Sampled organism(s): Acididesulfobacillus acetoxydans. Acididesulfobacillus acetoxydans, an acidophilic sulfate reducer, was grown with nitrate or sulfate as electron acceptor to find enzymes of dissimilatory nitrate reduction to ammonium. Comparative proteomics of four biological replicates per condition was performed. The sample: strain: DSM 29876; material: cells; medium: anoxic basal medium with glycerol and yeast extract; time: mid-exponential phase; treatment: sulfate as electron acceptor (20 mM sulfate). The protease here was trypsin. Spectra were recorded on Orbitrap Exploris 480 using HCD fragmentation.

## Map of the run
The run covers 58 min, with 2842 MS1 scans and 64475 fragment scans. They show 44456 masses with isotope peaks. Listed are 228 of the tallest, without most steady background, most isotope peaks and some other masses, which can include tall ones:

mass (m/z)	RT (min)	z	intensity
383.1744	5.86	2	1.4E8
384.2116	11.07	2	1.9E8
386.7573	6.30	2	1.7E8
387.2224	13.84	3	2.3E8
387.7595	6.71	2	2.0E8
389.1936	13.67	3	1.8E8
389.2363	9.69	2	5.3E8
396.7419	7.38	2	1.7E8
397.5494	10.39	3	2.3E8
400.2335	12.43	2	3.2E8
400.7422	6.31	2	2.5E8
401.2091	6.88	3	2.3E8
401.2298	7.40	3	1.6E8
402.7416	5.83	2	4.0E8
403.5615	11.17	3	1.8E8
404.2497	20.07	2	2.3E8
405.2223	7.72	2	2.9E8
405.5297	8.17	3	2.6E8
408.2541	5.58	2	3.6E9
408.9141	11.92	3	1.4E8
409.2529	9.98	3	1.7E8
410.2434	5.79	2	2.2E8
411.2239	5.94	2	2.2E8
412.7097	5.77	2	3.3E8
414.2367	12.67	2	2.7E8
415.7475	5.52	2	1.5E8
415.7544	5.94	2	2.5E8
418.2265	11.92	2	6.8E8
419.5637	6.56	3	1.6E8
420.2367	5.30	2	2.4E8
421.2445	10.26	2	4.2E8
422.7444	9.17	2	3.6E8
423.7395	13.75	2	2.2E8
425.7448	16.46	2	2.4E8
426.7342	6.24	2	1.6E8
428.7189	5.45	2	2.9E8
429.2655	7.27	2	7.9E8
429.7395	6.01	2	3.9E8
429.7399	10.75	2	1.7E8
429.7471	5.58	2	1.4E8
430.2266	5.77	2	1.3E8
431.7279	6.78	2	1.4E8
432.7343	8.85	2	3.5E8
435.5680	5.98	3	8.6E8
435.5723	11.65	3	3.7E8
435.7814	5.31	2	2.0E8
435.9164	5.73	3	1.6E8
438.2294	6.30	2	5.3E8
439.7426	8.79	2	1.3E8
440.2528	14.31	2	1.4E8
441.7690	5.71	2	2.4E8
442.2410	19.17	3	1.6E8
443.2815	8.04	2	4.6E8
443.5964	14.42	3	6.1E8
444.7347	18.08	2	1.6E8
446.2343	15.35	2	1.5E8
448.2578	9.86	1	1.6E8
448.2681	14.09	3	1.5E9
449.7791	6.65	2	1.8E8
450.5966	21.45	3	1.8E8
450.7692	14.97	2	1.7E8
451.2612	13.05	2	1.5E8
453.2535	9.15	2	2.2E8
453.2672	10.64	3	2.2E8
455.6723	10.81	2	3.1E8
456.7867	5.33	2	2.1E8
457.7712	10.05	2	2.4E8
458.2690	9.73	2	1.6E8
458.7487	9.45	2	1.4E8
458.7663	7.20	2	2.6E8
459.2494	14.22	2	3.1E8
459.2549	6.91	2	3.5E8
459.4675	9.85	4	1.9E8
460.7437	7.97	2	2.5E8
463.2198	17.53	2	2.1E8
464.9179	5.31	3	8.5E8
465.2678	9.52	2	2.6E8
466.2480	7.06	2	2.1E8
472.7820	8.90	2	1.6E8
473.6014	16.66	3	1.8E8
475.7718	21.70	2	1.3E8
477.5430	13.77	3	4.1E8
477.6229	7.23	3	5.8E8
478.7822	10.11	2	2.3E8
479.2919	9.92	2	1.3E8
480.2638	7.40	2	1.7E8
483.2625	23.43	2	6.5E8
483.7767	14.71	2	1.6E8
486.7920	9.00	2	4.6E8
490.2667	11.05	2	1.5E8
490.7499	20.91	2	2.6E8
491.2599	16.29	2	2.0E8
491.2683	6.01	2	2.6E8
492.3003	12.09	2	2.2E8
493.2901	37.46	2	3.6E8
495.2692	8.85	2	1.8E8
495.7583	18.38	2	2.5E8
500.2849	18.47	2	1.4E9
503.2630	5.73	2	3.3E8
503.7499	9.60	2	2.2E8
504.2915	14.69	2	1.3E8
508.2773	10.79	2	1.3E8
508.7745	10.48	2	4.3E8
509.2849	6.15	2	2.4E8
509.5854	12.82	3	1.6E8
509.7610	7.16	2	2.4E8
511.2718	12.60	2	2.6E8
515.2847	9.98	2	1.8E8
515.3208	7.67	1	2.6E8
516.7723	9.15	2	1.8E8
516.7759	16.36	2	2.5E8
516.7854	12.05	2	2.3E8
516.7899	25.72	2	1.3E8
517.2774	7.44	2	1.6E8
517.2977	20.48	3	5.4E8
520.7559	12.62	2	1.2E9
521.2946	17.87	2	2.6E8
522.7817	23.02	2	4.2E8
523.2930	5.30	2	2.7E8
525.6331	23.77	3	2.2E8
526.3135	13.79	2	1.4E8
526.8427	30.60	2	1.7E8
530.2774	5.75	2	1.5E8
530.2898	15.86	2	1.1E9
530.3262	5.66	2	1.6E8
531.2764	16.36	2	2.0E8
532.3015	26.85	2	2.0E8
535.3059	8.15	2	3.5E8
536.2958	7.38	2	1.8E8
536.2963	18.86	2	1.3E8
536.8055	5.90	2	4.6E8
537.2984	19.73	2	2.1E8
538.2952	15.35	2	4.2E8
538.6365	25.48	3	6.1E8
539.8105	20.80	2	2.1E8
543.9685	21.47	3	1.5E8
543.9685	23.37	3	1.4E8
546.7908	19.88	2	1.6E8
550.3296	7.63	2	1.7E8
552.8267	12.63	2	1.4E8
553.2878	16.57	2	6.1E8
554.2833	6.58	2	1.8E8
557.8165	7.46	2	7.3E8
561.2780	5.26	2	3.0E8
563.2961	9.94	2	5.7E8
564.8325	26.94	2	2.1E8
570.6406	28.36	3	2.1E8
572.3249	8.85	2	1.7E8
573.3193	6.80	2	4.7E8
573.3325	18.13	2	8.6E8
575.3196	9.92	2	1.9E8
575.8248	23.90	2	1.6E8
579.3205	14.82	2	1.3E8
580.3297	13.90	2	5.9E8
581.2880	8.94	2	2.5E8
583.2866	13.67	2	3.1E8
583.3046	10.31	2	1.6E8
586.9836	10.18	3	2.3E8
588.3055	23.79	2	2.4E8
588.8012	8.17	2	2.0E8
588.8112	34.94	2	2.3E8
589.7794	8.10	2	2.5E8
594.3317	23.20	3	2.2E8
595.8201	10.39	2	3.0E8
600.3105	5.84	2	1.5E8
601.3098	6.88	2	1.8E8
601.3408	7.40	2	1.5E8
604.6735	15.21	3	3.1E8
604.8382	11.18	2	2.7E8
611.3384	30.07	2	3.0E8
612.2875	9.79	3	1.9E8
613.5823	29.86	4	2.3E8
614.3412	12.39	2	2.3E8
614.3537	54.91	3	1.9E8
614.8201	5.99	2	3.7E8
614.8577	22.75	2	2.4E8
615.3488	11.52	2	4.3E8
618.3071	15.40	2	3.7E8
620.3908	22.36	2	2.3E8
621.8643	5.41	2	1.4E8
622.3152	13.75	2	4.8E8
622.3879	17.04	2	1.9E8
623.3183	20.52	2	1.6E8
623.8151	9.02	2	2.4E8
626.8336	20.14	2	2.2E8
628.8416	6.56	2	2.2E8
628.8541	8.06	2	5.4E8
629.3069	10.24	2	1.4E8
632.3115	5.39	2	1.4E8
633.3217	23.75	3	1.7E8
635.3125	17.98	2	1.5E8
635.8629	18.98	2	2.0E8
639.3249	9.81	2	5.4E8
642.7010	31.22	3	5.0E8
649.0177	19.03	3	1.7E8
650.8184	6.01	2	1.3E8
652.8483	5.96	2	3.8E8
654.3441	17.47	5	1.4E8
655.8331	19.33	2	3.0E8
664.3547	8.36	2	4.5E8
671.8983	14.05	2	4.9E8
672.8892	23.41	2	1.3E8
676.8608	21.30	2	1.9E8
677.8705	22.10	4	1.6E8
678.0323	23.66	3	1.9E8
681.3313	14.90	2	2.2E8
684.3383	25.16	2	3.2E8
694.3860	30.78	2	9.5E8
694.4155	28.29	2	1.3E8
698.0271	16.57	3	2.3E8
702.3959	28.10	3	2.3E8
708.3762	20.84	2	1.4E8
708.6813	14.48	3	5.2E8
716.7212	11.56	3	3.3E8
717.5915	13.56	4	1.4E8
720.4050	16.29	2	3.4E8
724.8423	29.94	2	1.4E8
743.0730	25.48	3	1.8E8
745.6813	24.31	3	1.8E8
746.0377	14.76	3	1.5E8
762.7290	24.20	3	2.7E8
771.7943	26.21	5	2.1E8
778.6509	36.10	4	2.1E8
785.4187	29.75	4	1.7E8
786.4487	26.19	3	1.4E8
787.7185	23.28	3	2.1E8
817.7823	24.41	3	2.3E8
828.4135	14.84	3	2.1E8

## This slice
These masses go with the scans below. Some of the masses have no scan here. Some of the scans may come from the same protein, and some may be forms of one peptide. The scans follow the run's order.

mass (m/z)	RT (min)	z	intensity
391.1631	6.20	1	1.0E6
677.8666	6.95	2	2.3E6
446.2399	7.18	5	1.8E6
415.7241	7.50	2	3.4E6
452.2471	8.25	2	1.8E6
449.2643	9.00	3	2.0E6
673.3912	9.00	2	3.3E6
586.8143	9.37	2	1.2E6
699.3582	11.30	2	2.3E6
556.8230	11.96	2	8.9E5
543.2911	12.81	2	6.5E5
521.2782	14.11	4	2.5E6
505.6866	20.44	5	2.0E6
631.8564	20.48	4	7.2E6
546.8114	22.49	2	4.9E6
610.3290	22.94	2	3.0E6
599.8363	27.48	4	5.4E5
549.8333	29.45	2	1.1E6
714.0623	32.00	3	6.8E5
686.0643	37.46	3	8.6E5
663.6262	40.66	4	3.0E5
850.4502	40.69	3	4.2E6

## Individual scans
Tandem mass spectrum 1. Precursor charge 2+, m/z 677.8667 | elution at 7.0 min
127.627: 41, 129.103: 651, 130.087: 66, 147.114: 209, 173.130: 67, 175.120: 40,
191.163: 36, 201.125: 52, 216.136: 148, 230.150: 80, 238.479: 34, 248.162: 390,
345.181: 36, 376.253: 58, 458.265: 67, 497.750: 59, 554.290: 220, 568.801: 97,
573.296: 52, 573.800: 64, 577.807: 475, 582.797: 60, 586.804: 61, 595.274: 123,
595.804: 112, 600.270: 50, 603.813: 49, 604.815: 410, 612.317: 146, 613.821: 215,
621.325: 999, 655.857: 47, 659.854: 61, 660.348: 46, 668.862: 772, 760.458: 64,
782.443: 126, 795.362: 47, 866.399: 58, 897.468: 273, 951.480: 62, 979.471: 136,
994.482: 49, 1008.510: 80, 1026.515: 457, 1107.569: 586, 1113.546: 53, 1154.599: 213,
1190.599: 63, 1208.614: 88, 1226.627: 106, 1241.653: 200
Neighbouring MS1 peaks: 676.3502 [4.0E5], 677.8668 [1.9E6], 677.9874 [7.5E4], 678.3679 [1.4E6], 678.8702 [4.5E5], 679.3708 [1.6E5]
ID: ISKEDAEALKTK with a sodium ion in place of a proton (+21.982 Da) (unlocalised), probability 90%
Fragment ions: 129.103 is y1-H2O, 130.087 is y1-NH3, 147.114 is y1, 173.130 is a2, 201.125 is b2, 216.136 is int(SK), 230.150 is y2-H2O, 248.162 is y2, 345.181 is int(SKE), 376.253 is y3, 458.265 is b4, 554.290 is b10++, 568.801 is y10-H2O++, 577.807 is y10++, 595.274 is b5, 595.804 is b11-H2O++, 604.815 is b11++, 612.317 is y11-H2O++, 621.325 is y11++, 668.862 is precursor-H2O++, 760.458 is y7, 795.362 is b7, 866.399 is b8, 897.468 is y8, 951.480 is a9, 979.471 is b9, 1008.510 is y9-H2O, 1026.515 is y9, 1107.569 is b10, 1154.599 is y10, 1190.599 is b11-H2O, 1208.614 is b11, 1241.653 is y11

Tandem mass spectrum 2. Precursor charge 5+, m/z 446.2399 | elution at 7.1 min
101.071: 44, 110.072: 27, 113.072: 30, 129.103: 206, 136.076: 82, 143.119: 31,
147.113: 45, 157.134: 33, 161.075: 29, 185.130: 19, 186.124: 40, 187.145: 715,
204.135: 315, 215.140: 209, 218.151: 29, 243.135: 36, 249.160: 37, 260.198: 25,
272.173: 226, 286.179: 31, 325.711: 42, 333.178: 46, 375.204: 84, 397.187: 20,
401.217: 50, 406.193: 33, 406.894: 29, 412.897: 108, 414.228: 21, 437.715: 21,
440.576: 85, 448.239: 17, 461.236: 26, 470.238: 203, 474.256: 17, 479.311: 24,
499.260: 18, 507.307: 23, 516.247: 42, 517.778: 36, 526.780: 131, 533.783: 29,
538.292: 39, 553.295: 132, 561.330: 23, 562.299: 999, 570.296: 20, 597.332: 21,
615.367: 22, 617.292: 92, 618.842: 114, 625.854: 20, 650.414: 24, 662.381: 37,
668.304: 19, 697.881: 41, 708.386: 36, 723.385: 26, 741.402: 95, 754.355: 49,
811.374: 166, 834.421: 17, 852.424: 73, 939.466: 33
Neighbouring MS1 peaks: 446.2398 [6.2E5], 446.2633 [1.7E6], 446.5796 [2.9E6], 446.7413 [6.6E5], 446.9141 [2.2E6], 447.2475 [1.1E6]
ID: YINRLDASTTQQKPANAAHK, probability 60%
Fragment ions: 101.071 is imm(Q), 110.072 is imm(H), 129.103 is y1-H2O, 136.076 is imm(Y), 147.113 is y1, 249.160 is a2, 461.236 is y13+++, 474.256 is y9-NH3++, 538.292 is y10-NH3++, 597.332 is y11++, 708.386 is y7
Likely also present: TLALKGHTDEPR, charge 3, m/z 446.58; its peaks: 215.140 is b2, 272.173 is y2, 286.179 is b3, 401.217 is y3, 617.292 is y5, 811.374 is y7, 939.466 is y8

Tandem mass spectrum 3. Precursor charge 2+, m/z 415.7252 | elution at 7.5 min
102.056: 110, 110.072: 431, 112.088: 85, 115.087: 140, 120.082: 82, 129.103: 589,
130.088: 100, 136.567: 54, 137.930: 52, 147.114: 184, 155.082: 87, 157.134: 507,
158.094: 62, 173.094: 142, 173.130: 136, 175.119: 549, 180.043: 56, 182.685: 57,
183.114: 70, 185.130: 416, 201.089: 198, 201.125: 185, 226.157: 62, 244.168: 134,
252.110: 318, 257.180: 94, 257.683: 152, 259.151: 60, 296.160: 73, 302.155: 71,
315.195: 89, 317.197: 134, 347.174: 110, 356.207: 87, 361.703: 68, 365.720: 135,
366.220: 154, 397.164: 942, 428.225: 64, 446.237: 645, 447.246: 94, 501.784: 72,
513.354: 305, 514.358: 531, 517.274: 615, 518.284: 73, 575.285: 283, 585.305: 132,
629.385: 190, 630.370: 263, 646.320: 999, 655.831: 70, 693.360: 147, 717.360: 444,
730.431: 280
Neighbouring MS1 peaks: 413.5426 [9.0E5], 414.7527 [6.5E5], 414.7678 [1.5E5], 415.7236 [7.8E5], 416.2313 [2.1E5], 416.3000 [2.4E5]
ID: LAAEVGDR, probability 99%
Fragment ions: 102.056 is imm(E), 112.088 is imm(R-NH3), 157.134 is a2, 158.094 is y1-NH3, 175.119 is y1, 185.130 is b2, 347.174 is y3, 428.225 is y4-H2O, 446.237 is y4, 575.285 is y5, 646.320 is y6, 717.360 is y7

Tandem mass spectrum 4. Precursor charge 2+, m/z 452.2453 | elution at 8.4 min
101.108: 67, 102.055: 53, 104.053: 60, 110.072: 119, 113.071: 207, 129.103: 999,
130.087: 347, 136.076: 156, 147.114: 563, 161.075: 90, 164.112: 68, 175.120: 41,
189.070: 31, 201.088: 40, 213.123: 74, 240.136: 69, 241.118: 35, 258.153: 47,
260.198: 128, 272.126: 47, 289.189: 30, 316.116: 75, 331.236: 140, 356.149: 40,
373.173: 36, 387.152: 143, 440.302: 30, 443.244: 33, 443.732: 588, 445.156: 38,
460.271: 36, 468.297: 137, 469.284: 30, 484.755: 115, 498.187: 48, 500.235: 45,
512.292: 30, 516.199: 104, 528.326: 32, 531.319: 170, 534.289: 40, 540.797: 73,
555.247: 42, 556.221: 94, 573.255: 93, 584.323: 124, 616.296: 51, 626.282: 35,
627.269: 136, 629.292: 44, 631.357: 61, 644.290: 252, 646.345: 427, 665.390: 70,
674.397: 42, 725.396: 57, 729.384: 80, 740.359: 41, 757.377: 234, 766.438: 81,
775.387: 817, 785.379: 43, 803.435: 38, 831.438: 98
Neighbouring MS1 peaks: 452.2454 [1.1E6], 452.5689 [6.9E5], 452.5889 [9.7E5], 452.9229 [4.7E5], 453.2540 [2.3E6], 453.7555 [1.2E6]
ID: KEDAEALK, probability 99%
Fragment ions: 101.108 is a1, 102.055 is imm(E), 129.103 is y1-H2O, 130.087 is y1-NH3, 147.114 is y1, 201.088 is int(AE), 240.136 is b2-H2O, 241.118 is b2-NH3, 260.198 is y2, 272.126 is int(AEA), 316.116 is int(EDA), 331.236 is y3, 356.149 is b3-NH3, 373.173 is b3, 387.152 is int(DAEA), 443.244 is precursor-H2O++, 443.732 is precursor-NH3++, 445.156 is int(EDAE), 531.319 is y5, 555.247 is b5-H2O, 573.255 is b5, 616.296 is a6, 626.282 is b6-H2O, 627.269 is b6-NH3, 644.290 is b6, 646.345 is y6, 729.384 is a7, 757.377 is b7, 775.387 is y7

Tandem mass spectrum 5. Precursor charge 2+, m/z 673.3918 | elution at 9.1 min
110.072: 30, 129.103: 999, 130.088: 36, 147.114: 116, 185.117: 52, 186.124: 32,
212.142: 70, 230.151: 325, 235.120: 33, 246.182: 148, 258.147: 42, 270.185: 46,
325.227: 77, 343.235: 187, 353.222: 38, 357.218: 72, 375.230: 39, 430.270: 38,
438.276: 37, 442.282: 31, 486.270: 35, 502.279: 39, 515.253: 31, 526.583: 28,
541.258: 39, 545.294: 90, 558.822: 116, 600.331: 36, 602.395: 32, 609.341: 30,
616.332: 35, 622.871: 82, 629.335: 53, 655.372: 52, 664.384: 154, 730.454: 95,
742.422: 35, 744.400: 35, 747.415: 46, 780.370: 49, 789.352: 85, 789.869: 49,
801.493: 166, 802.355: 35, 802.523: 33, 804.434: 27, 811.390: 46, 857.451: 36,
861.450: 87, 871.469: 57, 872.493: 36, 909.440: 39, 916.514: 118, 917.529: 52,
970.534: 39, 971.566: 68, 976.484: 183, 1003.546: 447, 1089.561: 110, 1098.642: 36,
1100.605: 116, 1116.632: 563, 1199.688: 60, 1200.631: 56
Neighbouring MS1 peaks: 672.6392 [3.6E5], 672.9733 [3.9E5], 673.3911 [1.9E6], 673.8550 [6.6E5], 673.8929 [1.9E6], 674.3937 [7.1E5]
ID: TKLSDAGAKVEVK, probability 99%
Fragment ions: 129.103 is y1-H2O, 130.088 is y1-NH3, 147.114 is y1, 212.142 is b2-H2O, 230.151 is b2, 246.182 is y2, 325.227 is b3-H2O, 343.235 is b3, 357.218 is y3-H2O, 375.230 is y3, 430.270 is b4, 502.279 is y10++, 545.294 is b5, 558.822 is y11++, 600.331 is b12++, 602.395 is y5, 616.332 is b6, 622.871 is y12++, 664.384 is precursor-H2O++, 730.454 is y7, 744.400 is b8, 801.493 is y8, 872.493 is b9, 916.514 is y9, 971.566 is b10, 1003.546 is y10, 1098.642 is y11-H2O, 1100.605 is b11, 1116.632 is y11, 1199.688 is b12

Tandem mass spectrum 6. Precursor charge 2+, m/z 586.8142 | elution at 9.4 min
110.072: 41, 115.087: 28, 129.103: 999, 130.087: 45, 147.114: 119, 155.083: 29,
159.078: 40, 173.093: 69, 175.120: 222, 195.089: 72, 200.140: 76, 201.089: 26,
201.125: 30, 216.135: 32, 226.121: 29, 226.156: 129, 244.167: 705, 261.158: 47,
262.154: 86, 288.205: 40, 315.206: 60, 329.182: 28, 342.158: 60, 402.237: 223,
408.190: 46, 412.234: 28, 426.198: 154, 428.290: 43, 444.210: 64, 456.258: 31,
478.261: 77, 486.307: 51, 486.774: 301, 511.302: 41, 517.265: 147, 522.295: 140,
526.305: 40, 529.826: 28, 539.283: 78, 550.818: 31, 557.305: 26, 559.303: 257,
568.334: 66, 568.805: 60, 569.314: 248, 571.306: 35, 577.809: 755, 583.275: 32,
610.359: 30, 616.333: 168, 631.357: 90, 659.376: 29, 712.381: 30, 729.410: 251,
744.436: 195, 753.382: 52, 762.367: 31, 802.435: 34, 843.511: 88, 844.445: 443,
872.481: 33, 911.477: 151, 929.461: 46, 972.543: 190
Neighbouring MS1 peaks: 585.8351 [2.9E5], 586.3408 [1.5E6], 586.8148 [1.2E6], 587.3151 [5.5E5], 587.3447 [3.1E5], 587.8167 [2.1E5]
ID: EAKDLVDSAPK, probability 99%
Fragment ions: 129.103 is y1-H2O, 130.087 is y1-NH3, 147.114 is y1, 159.078 is int(SA), 173.093 is a2, 200.140 is int(AK), 201.089 is b2, 226.156 is y2-H2O, 244.167 is y2, 315.206 is y3, 329.182 is b3, 402.237 is y4, 426.198 is b4-H2O, 444.210 is b4, 478.261 is y9-NH3++, 486.774 is y9++, 517.265 is y5, 522.295 is y10++, 539.283 is b5-H2O, 577.809 is precursor-H2O++, 616.333 is y6, 729.410 is y7, 753.382 is b7-H2O, 844.445 is y8, 929.461 is b9, 972.543 is y9

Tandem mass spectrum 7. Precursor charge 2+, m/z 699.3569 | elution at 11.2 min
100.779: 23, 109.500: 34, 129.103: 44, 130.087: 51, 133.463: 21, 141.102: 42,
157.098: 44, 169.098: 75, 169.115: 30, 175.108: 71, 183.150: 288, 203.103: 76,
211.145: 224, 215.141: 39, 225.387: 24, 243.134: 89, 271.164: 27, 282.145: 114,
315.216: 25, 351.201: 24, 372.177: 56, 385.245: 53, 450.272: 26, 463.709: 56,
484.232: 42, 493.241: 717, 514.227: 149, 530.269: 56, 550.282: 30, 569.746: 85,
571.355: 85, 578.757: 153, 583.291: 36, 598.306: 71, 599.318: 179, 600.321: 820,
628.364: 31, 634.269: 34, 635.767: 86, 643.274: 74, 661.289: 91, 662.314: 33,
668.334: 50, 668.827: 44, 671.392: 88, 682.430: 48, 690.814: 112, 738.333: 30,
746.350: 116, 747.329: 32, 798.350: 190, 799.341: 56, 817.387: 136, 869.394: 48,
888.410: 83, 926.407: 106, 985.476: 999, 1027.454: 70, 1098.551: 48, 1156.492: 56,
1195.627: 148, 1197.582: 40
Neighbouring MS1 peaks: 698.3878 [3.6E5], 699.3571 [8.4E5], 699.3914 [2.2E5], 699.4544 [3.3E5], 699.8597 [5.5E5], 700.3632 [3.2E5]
ID: TTPLPAASEGGSGPR, probability 99%
Fragment ions: 175.108 is a2, 203.103 is b2, 282.145 is b3-H2O, 450.272 is int(PLPAA), 484.232 is y11-H2O++, 493.241 is y11++, 530.269 is y6, 598.306 is y13++, 746.350 is y8, 817.387 is y9, 888.410 is y10, 985.476 is y11, 1098.551 is y12, 1195.627 is y13

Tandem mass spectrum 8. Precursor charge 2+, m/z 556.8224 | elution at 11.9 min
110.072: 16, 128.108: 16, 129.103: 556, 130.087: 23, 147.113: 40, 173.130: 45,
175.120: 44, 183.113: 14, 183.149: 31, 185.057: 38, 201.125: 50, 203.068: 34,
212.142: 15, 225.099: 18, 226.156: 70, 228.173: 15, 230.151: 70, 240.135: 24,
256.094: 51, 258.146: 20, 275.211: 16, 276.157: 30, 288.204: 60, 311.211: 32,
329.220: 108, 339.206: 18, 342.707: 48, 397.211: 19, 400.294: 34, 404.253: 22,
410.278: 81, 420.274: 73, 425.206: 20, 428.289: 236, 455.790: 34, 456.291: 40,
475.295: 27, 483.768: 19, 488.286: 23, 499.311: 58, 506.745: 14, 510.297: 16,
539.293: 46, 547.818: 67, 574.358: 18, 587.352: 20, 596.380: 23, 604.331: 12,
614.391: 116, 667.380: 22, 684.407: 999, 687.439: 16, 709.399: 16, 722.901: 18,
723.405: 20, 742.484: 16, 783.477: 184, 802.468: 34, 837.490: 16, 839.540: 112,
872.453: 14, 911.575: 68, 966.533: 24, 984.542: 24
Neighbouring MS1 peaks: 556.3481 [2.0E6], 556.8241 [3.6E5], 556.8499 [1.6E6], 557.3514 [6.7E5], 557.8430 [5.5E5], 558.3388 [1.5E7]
ID: DSAPKPIKEK, probability 99%
Fragment ions: 129.103 is y1-H2O, 130.087 is y1-NH3, 147.113 is y1, 185.057 is b2-H2O, 203.068 is b2, 256.094 is b3-H2O, 258.146 is y2-H2O, 276.157 is y2, 404.253 is y3, 420.274 is y7++, 455.790 is y8++, 483.768 is b9++, 499.311 is y9++, 547.818 is precursor-H2O++, 596.380 is y5-H2O, 614.391 is y5, 709.399 is b7, 742.484 is y6, 837.490 is b8, 839.540 is y7, 966.533 is b9

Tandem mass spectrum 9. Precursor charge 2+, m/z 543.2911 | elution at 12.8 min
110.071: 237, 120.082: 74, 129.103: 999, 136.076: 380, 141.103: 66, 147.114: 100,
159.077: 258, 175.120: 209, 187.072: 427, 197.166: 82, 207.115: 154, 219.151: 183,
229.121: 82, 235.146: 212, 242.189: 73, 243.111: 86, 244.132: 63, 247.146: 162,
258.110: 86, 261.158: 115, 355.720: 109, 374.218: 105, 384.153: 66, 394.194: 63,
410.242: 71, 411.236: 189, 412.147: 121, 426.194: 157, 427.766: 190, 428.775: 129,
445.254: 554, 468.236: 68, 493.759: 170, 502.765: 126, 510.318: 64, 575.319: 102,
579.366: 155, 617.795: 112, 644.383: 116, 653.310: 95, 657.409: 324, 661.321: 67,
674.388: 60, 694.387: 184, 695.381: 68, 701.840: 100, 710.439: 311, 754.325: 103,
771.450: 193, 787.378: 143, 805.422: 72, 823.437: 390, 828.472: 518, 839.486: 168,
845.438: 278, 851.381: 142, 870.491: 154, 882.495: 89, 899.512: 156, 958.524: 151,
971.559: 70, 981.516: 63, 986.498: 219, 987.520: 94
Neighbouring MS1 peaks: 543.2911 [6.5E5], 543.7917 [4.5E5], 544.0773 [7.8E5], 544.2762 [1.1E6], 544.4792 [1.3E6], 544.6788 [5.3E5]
ID: DAAGNLVAAQR, probability 99%
Fragment ions: 159.077 is a2, 175.120 is y1, 187.072 is b2, 243.111 is int(AGN), 258.110 is b3, 374.218 is y3, 412.147 is b5-NH3, 445.254 is y4, 657.409 is y6, 771.450 is y7, 828.472 is y8, 899.512 is y9

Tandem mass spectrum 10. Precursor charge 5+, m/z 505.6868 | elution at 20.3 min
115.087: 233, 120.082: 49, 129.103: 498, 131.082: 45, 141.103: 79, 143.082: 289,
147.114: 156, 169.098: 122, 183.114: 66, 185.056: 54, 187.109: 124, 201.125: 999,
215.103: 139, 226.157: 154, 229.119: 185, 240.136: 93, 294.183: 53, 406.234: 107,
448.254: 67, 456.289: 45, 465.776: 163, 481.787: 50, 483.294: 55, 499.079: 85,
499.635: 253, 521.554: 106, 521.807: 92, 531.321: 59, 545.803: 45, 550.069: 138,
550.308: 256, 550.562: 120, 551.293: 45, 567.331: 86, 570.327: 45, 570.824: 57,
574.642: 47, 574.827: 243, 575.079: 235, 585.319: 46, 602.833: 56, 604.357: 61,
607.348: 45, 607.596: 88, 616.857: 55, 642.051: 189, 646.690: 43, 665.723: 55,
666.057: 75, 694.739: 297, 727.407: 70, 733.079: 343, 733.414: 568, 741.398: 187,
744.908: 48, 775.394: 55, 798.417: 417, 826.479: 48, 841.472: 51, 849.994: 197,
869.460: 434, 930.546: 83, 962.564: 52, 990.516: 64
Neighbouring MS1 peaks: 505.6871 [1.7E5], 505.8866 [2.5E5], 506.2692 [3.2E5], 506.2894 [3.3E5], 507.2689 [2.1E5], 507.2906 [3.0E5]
Compared with scan 4, the neutral mass is about 1620.92 Da heavier. The peaks in common include scan 4's y1, y5 and y7.
ID: DLVDSAPKPIKEKISKEDAEALK, probability 99%
Fragment ions: 129.103 is y1-H2O, 147.114 is y1, 201.125 is a2, 229.119 is b2, 531.321 is y5, 607.348 is y11-H2O++, 642.051 is y17+++, 665.723 is y18+++, 666.057 is y18+++ iso1, 694.739 is y19+++, 733.079 is y20+++, 733.414 is y20+++ iso1, 744.908 is y13++, 775.394 is y7, 841.472 is y15-NH3++, 849.994 is y15++, 962.564 is y17++, 990.516 is y9

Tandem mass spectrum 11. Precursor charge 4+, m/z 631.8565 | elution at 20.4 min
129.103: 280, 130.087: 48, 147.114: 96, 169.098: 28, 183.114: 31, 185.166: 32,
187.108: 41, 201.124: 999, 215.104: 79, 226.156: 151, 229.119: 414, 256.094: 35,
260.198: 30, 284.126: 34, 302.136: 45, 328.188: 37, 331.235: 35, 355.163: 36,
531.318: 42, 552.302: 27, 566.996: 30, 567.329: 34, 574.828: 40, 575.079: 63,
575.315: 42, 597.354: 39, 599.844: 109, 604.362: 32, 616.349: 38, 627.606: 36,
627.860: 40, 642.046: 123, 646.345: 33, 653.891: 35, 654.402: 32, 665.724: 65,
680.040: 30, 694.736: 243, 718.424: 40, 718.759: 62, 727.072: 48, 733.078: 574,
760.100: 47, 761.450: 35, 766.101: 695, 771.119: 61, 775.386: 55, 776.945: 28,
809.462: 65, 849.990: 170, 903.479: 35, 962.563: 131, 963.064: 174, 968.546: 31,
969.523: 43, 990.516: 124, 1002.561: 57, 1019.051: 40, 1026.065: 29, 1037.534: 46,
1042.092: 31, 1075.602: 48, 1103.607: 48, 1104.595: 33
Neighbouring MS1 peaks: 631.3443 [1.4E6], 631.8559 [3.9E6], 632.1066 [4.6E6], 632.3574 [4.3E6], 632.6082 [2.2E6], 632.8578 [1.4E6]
The same neutral mass as scan 10, at another charge and at about the same time. The peaks in common include that scan's y7, y9, y15++, y17++, y17+++, y18+++, y19+++ and y20+++.
ID: DLVDSAPKPIKEKISKEDAEALK, probability 99%
Fragment ions: 129.103 is y1-H2O, 130.087 is y1-NH3, 147.114 is y1, 169.098 is int(AP), 187.108 is int(VD-CO), 201.124 is a2, 215.104 is int(VD), 226.156 is int(PK), 229.119 is b2, 260.198 is y2, 284.126 is int(VDS-H2O), 302.136 is int(VDS), 328.188 is b3, 331.235 is y3, 531.318 is y5, 552.302 is y10++, 566.996 is y15+++, 567.329 is y15+++ iso1, 574.828 is y21++++, 575.079 is y21++++ iso1, 616.349 is y11++, 642.046 is y17+++, 646.345 is y6, 665.724 is y18+++, 694.736 is y19+++, 733.078 is y20+++, 766.101 is y21+++, 775.386 is y7, 849.990 is y15++, 903.479 is y8, 962.563 is y17++, 963.064 is y17++ iso1, 990.516 is y9, 1103.607 is y10

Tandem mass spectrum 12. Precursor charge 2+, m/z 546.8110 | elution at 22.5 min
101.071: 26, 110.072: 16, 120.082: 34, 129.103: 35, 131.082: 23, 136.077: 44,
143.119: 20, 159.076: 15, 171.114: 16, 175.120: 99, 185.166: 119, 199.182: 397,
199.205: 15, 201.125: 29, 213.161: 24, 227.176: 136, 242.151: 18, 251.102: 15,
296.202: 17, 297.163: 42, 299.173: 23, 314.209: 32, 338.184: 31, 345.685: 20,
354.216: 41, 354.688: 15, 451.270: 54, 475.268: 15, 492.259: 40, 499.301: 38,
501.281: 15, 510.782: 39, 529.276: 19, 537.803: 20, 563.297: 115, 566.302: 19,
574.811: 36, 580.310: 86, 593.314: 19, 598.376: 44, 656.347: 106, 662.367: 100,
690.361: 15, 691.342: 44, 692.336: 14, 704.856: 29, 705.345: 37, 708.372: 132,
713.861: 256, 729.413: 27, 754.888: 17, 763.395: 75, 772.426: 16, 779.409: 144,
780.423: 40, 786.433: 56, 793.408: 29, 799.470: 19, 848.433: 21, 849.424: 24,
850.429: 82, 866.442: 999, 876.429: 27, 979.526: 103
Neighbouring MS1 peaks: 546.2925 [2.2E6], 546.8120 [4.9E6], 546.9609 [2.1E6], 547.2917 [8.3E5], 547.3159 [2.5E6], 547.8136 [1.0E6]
ID: LLSAQELYR, probability 99%
Fragment ions: 101.071 is imm(Q), 131.082 is int(SA-CO), 136.077 is imm(Y), 159.076 is int(SA), 175.120 is y1, 199.182 is a2, 201.125 is int(LS), 227.176 is b2, 296.202 is b3-H2O, 314.209 is b3, 338.184 is y2, 345.685 is y5-H2O++, 354.688 is y5++, 451.270 is y3, 537.803 is precursor-H2O++, 580.310 is y4, 690.361 is y5-H2O, 691.342 is y5-NH3, 708.372 is y5, 779.409 is y6, 848.433 is y7-H2O, 866.442 is y7, 979.526 is y8
Likely also present: AGLGMVAGM(+15.99)LR, charge 2, m/z 546.29; its peaks: 242.151 is b3, 299.173 is b4, 492.259 is y4, 563.297 is y5, 662.367 is y6, 793.408 is y7, 850.429 is y8

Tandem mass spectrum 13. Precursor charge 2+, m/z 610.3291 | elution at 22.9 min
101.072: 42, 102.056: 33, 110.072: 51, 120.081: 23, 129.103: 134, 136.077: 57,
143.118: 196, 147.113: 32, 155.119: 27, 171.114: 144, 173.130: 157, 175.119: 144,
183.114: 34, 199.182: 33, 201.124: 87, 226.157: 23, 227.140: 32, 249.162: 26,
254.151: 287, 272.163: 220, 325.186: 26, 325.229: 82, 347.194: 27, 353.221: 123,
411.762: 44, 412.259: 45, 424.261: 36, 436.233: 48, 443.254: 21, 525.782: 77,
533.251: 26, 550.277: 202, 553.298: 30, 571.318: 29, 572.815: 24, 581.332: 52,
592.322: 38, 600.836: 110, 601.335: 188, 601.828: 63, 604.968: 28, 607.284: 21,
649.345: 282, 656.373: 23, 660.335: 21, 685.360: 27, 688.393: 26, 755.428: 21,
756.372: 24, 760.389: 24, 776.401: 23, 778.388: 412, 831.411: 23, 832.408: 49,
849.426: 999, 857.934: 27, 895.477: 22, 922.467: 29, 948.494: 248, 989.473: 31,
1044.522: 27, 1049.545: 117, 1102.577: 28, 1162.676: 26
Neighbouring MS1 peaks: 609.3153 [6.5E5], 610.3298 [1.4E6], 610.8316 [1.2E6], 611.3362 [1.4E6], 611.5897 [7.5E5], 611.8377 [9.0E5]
ID: GLTVAEVNGGFR, probability 99%
Fragment ions: 102.056 is imm(E), 120.081 is imm(F), 143.118 is a2, 171.114 is b2, 173.130 is int(TV-CO), 175.119 is y1, 183.114 is int(TV-H2O), 201.124 is int(TV), 254.151 is b3-H2O, 272.163 is b3, 353.221 is b4-H2O, 424.261 is b5-H2O, 436.233 is y4, 533.251 is y5-NH3, 550.277 is y5, 553.298 is b6-H2O, 571.318 is b6, 572.815 is y11-H2O++, 649.345 is y6, 778.388 is y7, 831.411 is y8-H2O, 832.408 is y8-NH3, 849.426 is y8, 948.494 is y9, 1049.545 is y10

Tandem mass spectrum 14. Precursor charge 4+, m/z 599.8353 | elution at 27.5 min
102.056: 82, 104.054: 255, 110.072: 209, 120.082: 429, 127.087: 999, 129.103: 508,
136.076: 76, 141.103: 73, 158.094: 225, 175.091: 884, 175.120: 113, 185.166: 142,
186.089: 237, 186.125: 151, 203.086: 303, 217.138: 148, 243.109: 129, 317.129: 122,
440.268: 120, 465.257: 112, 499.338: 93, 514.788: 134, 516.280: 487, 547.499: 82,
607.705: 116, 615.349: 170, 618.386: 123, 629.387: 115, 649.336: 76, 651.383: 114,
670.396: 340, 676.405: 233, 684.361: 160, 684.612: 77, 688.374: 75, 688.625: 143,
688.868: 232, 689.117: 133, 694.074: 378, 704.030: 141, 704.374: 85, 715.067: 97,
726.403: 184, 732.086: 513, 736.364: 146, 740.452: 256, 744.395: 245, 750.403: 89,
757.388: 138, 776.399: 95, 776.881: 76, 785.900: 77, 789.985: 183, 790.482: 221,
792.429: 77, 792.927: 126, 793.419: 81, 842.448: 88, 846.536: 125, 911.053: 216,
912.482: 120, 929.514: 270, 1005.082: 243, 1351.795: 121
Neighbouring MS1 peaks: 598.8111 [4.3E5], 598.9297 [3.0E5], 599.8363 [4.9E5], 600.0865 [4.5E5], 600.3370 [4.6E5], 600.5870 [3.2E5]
ID: AMNAGMELVKPLLVGKEVPSQGK, probability 99%
Fragment ions: 102.056 is imm(E), 104.054 is imm(M), 129.103 is y1-H2O, 158.094 is int(NA-CO), 175.091 is a2, 186.089 is int(NA), 186.125 is y2-H2O, 203.086 is b2, 243.109 is int(NAG), 317.129 is b3, 465.257 is y9++, 514.788 is y10++, 516.280 is y5, 607.705 is y17+++, 615.349 is y6, 651.383 is y18+++, 670.396 is y19+++, 676.405 is y13++, 694.074 is y20+++, 732.086 is y21+++, 740.452 is y14++, 744.395 is y7, 789.985 is y15++, 790.482 is y15++ iso1, 846.536 is y16++, 911.053 is y17++, 912.482 is y9-NH3, 929.514 is y9, 1005.082 is y19++, 1351.795 is y13

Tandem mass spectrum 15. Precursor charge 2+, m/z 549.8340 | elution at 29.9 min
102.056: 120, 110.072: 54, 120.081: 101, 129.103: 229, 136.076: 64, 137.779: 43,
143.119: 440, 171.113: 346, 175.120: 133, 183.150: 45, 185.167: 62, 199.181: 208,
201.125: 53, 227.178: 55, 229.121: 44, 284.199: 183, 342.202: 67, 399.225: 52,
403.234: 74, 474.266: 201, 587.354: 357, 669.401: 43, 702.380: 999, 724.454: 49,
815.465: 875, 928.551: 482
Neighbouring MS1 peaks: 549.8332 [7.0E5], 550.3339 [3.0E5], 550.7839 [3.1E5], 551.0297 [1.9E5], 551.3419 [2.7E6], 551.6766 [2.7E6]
ID: AVILDLAVER, probability 99%
Fragment ions: 102.056 is imm(E), 143.119 is a2, 171.113 is b2, 175.120 is y1, 199.181 is int(IL-CO), 201.125 is int(LD-CO), 227.178 is int(IL), 229.121 is int(LD), 284.199 is b3, 342.202 is int(ILD), 399.225 is y7-H2O++, 403.234 is y3, 474.266 is y4, 587.354 is y5, 702.380 is y6, 815.465 is y7, 928.551 is y8

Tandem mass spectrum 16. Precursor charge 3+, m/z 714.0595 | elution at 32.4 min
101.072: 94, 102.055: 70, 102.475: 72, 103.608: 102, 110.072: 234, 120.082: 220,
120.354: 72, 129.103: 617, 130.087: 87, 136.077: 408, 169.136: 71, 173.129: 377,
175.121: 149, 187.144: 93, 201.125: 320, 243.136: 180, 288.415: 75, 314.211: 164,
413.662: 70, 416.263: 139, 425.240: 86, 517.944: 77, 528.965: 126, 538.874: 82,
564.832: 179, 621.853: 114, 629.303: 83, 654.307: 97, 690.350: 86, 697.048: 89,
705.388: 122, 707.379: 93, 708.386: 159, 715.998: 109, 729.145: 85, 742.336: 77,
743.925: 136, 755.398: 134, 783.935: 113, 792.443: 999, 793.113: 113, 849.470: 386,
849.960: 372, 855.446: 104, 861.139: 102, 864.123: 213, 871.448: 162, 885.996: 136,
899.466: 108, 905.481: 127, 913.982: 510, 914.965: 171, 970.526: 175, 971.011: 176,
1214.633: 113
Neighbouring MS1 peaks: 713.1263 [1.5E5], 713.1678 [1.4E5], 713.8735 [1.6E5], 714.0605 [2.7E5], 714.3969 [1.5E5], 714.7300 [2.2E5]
ID: SIIENPMLNGGTIRLDGAIR, probability 90%
Fragment ions: 102.055 is imm(E), 173.129 is a2, 175.121 is y1, 201.125 is b2, 243.136 is int(IE), 314.211 is b3, 416.263 is y4, 425.240 is b4-H2O, 564.832 is y11++, 621.853 is y12++, 708.386 is precursor-NH3+++, 743.925 is y14++, 783.935 is y15-NH3++, 792.443 is y15++, 849.470 is y16++, 905.481 is y17-NH3++, 913.982 is y17++, 970.526 is y18++

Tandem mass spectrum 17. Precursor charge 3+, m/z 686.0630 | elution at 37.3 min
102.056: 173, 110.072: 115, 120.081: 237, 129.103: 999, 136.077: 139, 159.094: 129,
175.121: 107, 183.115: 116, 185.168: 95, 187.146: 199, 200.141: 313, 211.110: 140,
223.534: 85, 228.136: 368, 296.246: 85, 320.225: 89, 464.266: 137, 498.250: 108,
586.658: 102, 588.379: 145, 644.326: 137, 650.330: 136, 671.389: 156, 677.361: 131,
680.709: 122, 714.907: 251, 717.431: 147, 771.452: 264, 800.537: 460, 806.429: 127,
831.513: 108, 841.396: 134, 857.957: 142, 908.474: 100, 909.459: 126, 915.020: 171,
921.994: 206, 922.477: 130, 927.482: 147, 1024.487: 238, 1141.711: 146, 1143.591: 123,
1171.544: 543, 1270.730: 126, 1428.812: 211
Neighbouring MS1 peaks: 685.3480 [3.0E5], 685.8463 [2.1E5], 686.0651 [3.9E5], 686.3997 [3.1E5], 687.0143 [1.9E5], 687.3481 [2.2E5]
ID: LNSSLLSAENNIIVEALKK, probability 90%
Fragment ions: 102.056 is imm(E), 129.103 is y1-H2O, 200.141 is a2, 211.110 is b2-NH3, 228.136 is b2, 498.250 is b5-NH3, 588.379 is y5, 671.389 is y12++, 714.907 is y13++, 771.452 is y14++, 800.537 is y7, 915.020 is y17++, 1141.711 is y10, 1270.730 is y11, 1428.812 is y13

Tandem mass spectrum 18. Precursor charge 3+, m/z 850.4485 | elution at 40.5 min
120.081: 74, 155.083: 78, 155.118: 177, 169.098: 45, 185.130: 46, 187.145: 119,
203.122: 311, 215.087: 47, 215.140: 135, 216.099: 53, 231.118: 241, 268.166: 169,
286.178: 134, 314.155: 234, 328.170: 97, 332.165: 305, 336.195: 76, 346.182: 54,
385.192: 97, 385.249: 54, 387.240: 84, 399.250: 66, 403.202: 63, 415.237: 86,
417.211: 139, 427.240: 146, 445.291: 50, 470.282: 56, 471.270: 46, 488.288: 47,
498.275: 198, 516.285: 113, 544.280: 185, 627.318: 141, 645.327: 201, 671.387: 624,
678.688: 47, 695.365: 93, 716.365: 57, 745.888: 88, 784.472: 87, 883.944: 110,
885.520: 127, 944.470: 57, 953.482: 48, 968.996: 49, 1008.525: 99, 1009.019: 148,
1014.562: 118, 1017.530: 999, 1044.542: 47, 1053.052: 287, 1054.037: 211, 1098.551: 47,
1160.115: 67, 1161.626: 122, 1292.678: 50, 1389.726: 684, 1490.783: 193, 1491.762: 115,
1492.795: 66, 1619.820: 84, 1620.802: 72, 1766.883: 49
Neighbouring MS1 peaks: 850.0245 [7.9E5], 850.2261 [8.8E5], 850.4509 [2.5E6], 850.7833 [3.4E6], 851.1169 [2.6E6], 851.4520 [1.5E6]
ID: VMTIAPGLFETPMFETLPEAARK, probability 99%
Fragment ions: 120.081 is imm(F), 155.083 is int(PG), 169.098 is int(AP), 185.130 is int(IA), 187.145 is int(TI-CO), 203.122 is a2, 215.140 is int(TI), 231.118 is b2, 268.166 is int(PGL), 286.178 is int(TIA), 314.155 is b3-H2O, 328.170 is int(MTI-H2O), 332.165 is b3, 336.195 is y6++, 346.182 is int(MTI), 415.237 is int(PGLF), 427.240 is b4-H2O, 445.291 is y4, 498.275 is b5-H2O, 516.285 is b5, 544.280 is int(PGLFE), 645.327 is int(PGLFET), 671.387 is y6, 695.365 is y12++, 745.888 is y13++, 784.472 is y7, 883.944 is y15++, 885.520 is y8, 968.996 is y17++, 1008.525 is y18-H2O++, 1009.019 is y18-NH3++, 1014.562 is y9, 1017.530 is y18++, 1044.542 is y19-NH3++, 1053.052 is y19++, 1160.115 is y21++, 1161.626 is y10, 1292.678 is y11, 1389.726 is y12, 1490.783 is y13, 1619.820 is y14, 1766.883 is y15

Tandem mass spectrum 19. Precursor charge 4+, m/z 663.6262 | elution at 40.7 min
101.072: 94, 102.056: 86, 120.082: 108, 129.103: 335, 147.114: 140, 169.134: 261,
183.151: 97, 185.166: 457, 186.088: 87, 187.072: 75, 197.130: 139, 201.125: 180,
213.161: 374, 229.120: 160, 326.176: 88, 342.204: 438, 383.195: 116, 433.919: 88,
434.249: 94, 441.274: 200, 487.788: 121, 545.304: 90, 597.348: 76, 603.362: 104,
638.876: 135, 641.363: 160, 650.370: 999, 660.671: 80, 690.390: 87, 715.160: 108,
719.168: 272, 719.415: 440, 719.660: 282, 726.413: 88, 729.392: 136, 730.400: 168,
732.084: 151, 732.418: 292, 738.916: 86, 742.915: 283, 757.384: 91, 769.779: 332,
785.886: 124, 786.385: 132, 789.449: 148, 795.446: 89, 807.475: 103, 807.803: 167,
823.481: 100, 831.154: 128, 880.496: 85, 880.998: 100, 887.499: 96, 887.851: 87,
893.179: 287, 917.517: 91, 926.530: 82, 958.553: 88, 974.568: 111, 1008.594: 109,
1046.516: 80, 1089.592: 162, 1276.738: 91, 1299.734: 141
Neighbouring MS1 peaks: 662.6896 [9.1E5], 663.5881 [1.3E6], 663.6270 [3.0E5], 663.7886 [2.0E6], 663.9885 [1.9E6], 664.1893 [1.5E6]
ID: unassigned
A peptide near this m/z would explain some peaks: IVEVPVGEALIGRVVNALGQPIDGKGEIKTNK, charge 5, m/z 663.59; its peaks: 147.114 is y1, 213.161 is b2, 342.204 is b3, 441.274 is b4, 789.449 is y7, 974.568 is y9, 1089.592 is y10, 1299.734 is y12

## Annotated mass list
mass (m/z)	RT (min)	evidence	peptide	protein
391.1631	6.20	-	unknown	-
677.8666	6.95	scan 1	ISKEDAEALKTK with a sodium ion in place of a proton (+21.982 Da) (unlocalised)	rplL
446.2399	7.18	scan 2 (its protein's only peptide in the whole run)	YINRLDASTTQQKPANAAHK (uncertain)	Prepilin-type N-terminal cleavage/methylation domain protein (A0A8S0XBT5), if the peptide is right (rests on one peptide)
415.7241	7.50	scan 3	LAAEVGDR	3-hydroxyacyl-CoA dehydrogenase type-2 (A0A8S0WY48)
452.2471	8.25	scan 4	KEDAEALK	rplL
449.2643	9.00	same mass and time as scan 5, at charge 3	TKLSDAGAKVEVK	rplL
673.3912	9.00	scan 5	TKLSDAGAKVEVK	rplL
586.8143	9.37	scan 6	EAKDLVDSAPK	rplL
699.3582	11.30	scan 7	TTPLPAASEGGSGPR	Arginine utilization regulatory protein RocR (A0A8S0WMF0)
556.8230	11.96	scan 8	DSAPKPIKEK	rplL
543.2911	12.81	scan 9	DAAGNLVAAQR	Collagen triple helix repeat protein (A0ABP1XGI7)
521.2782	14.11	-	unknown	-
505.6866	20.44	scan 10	DLVDSAPKPIKEKISKEDAEALK	rplL
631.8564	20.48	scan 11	DLVDSAPKPIKEKISKEDAEALK	rplL
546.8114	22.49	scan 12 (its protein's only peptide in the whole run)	LLSAQELYR	Ferric uptake regulator family (A0A8S0X303) (rests on one peptide)
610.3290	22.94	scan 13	GLTVAEVNGGFR	scpB
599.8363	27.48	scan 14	AMNAGMELVKPLLVGKEVPSQGK	Dimethylamine corrinoid protein 3 (A0A8S0XWG7)
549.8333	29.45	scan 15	AVILDLAVER	3-hydroxyacyl-CoA dehydrogenase type-2 (A0A8S0WY48)
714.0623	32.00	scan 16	SIIENPMLNGGTIRLDGAIR	3-hydroxyacyl-CoA dehydrogenase type-2 (A0A8S0WY48)
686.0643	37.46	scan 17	LNSSLLSAENNIIVEALKK	Arginine utilization regulatory protein RocR (A0A8S0WMF0)
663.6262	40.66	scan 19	unknown	-
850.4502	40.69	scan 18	VMTIAPGLFETPMFETLPEAARK	3-hydroxyacyl-CoA dehydrogenase type-2 (A0A8S0WY48)

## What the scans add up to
- Scans 1, 4, 5, 6, 8, 10 and 11: 6 peptides of Large ribosomal subunit protein bL12 (rplL, A0A8S0WEH6). These scans cover residues 88-126 of its 126 residues.
- Scans 3, 15, 16 and 18: 4 peptides of 3-hydroxyacyl-CoA dehydrogenase type-2 (DEACI_1945, A0A8S0WY48). These scans cover residues 32-41, 45-52, 186-208 and 232-251 of its 255 residues.
- Scans 7 and 17: 2 peptides of Arginine utilization regulatory protein RocR (DEACI_1137, A0A8S0WMF0). These scans cover residues 502-535 of its 570 residues.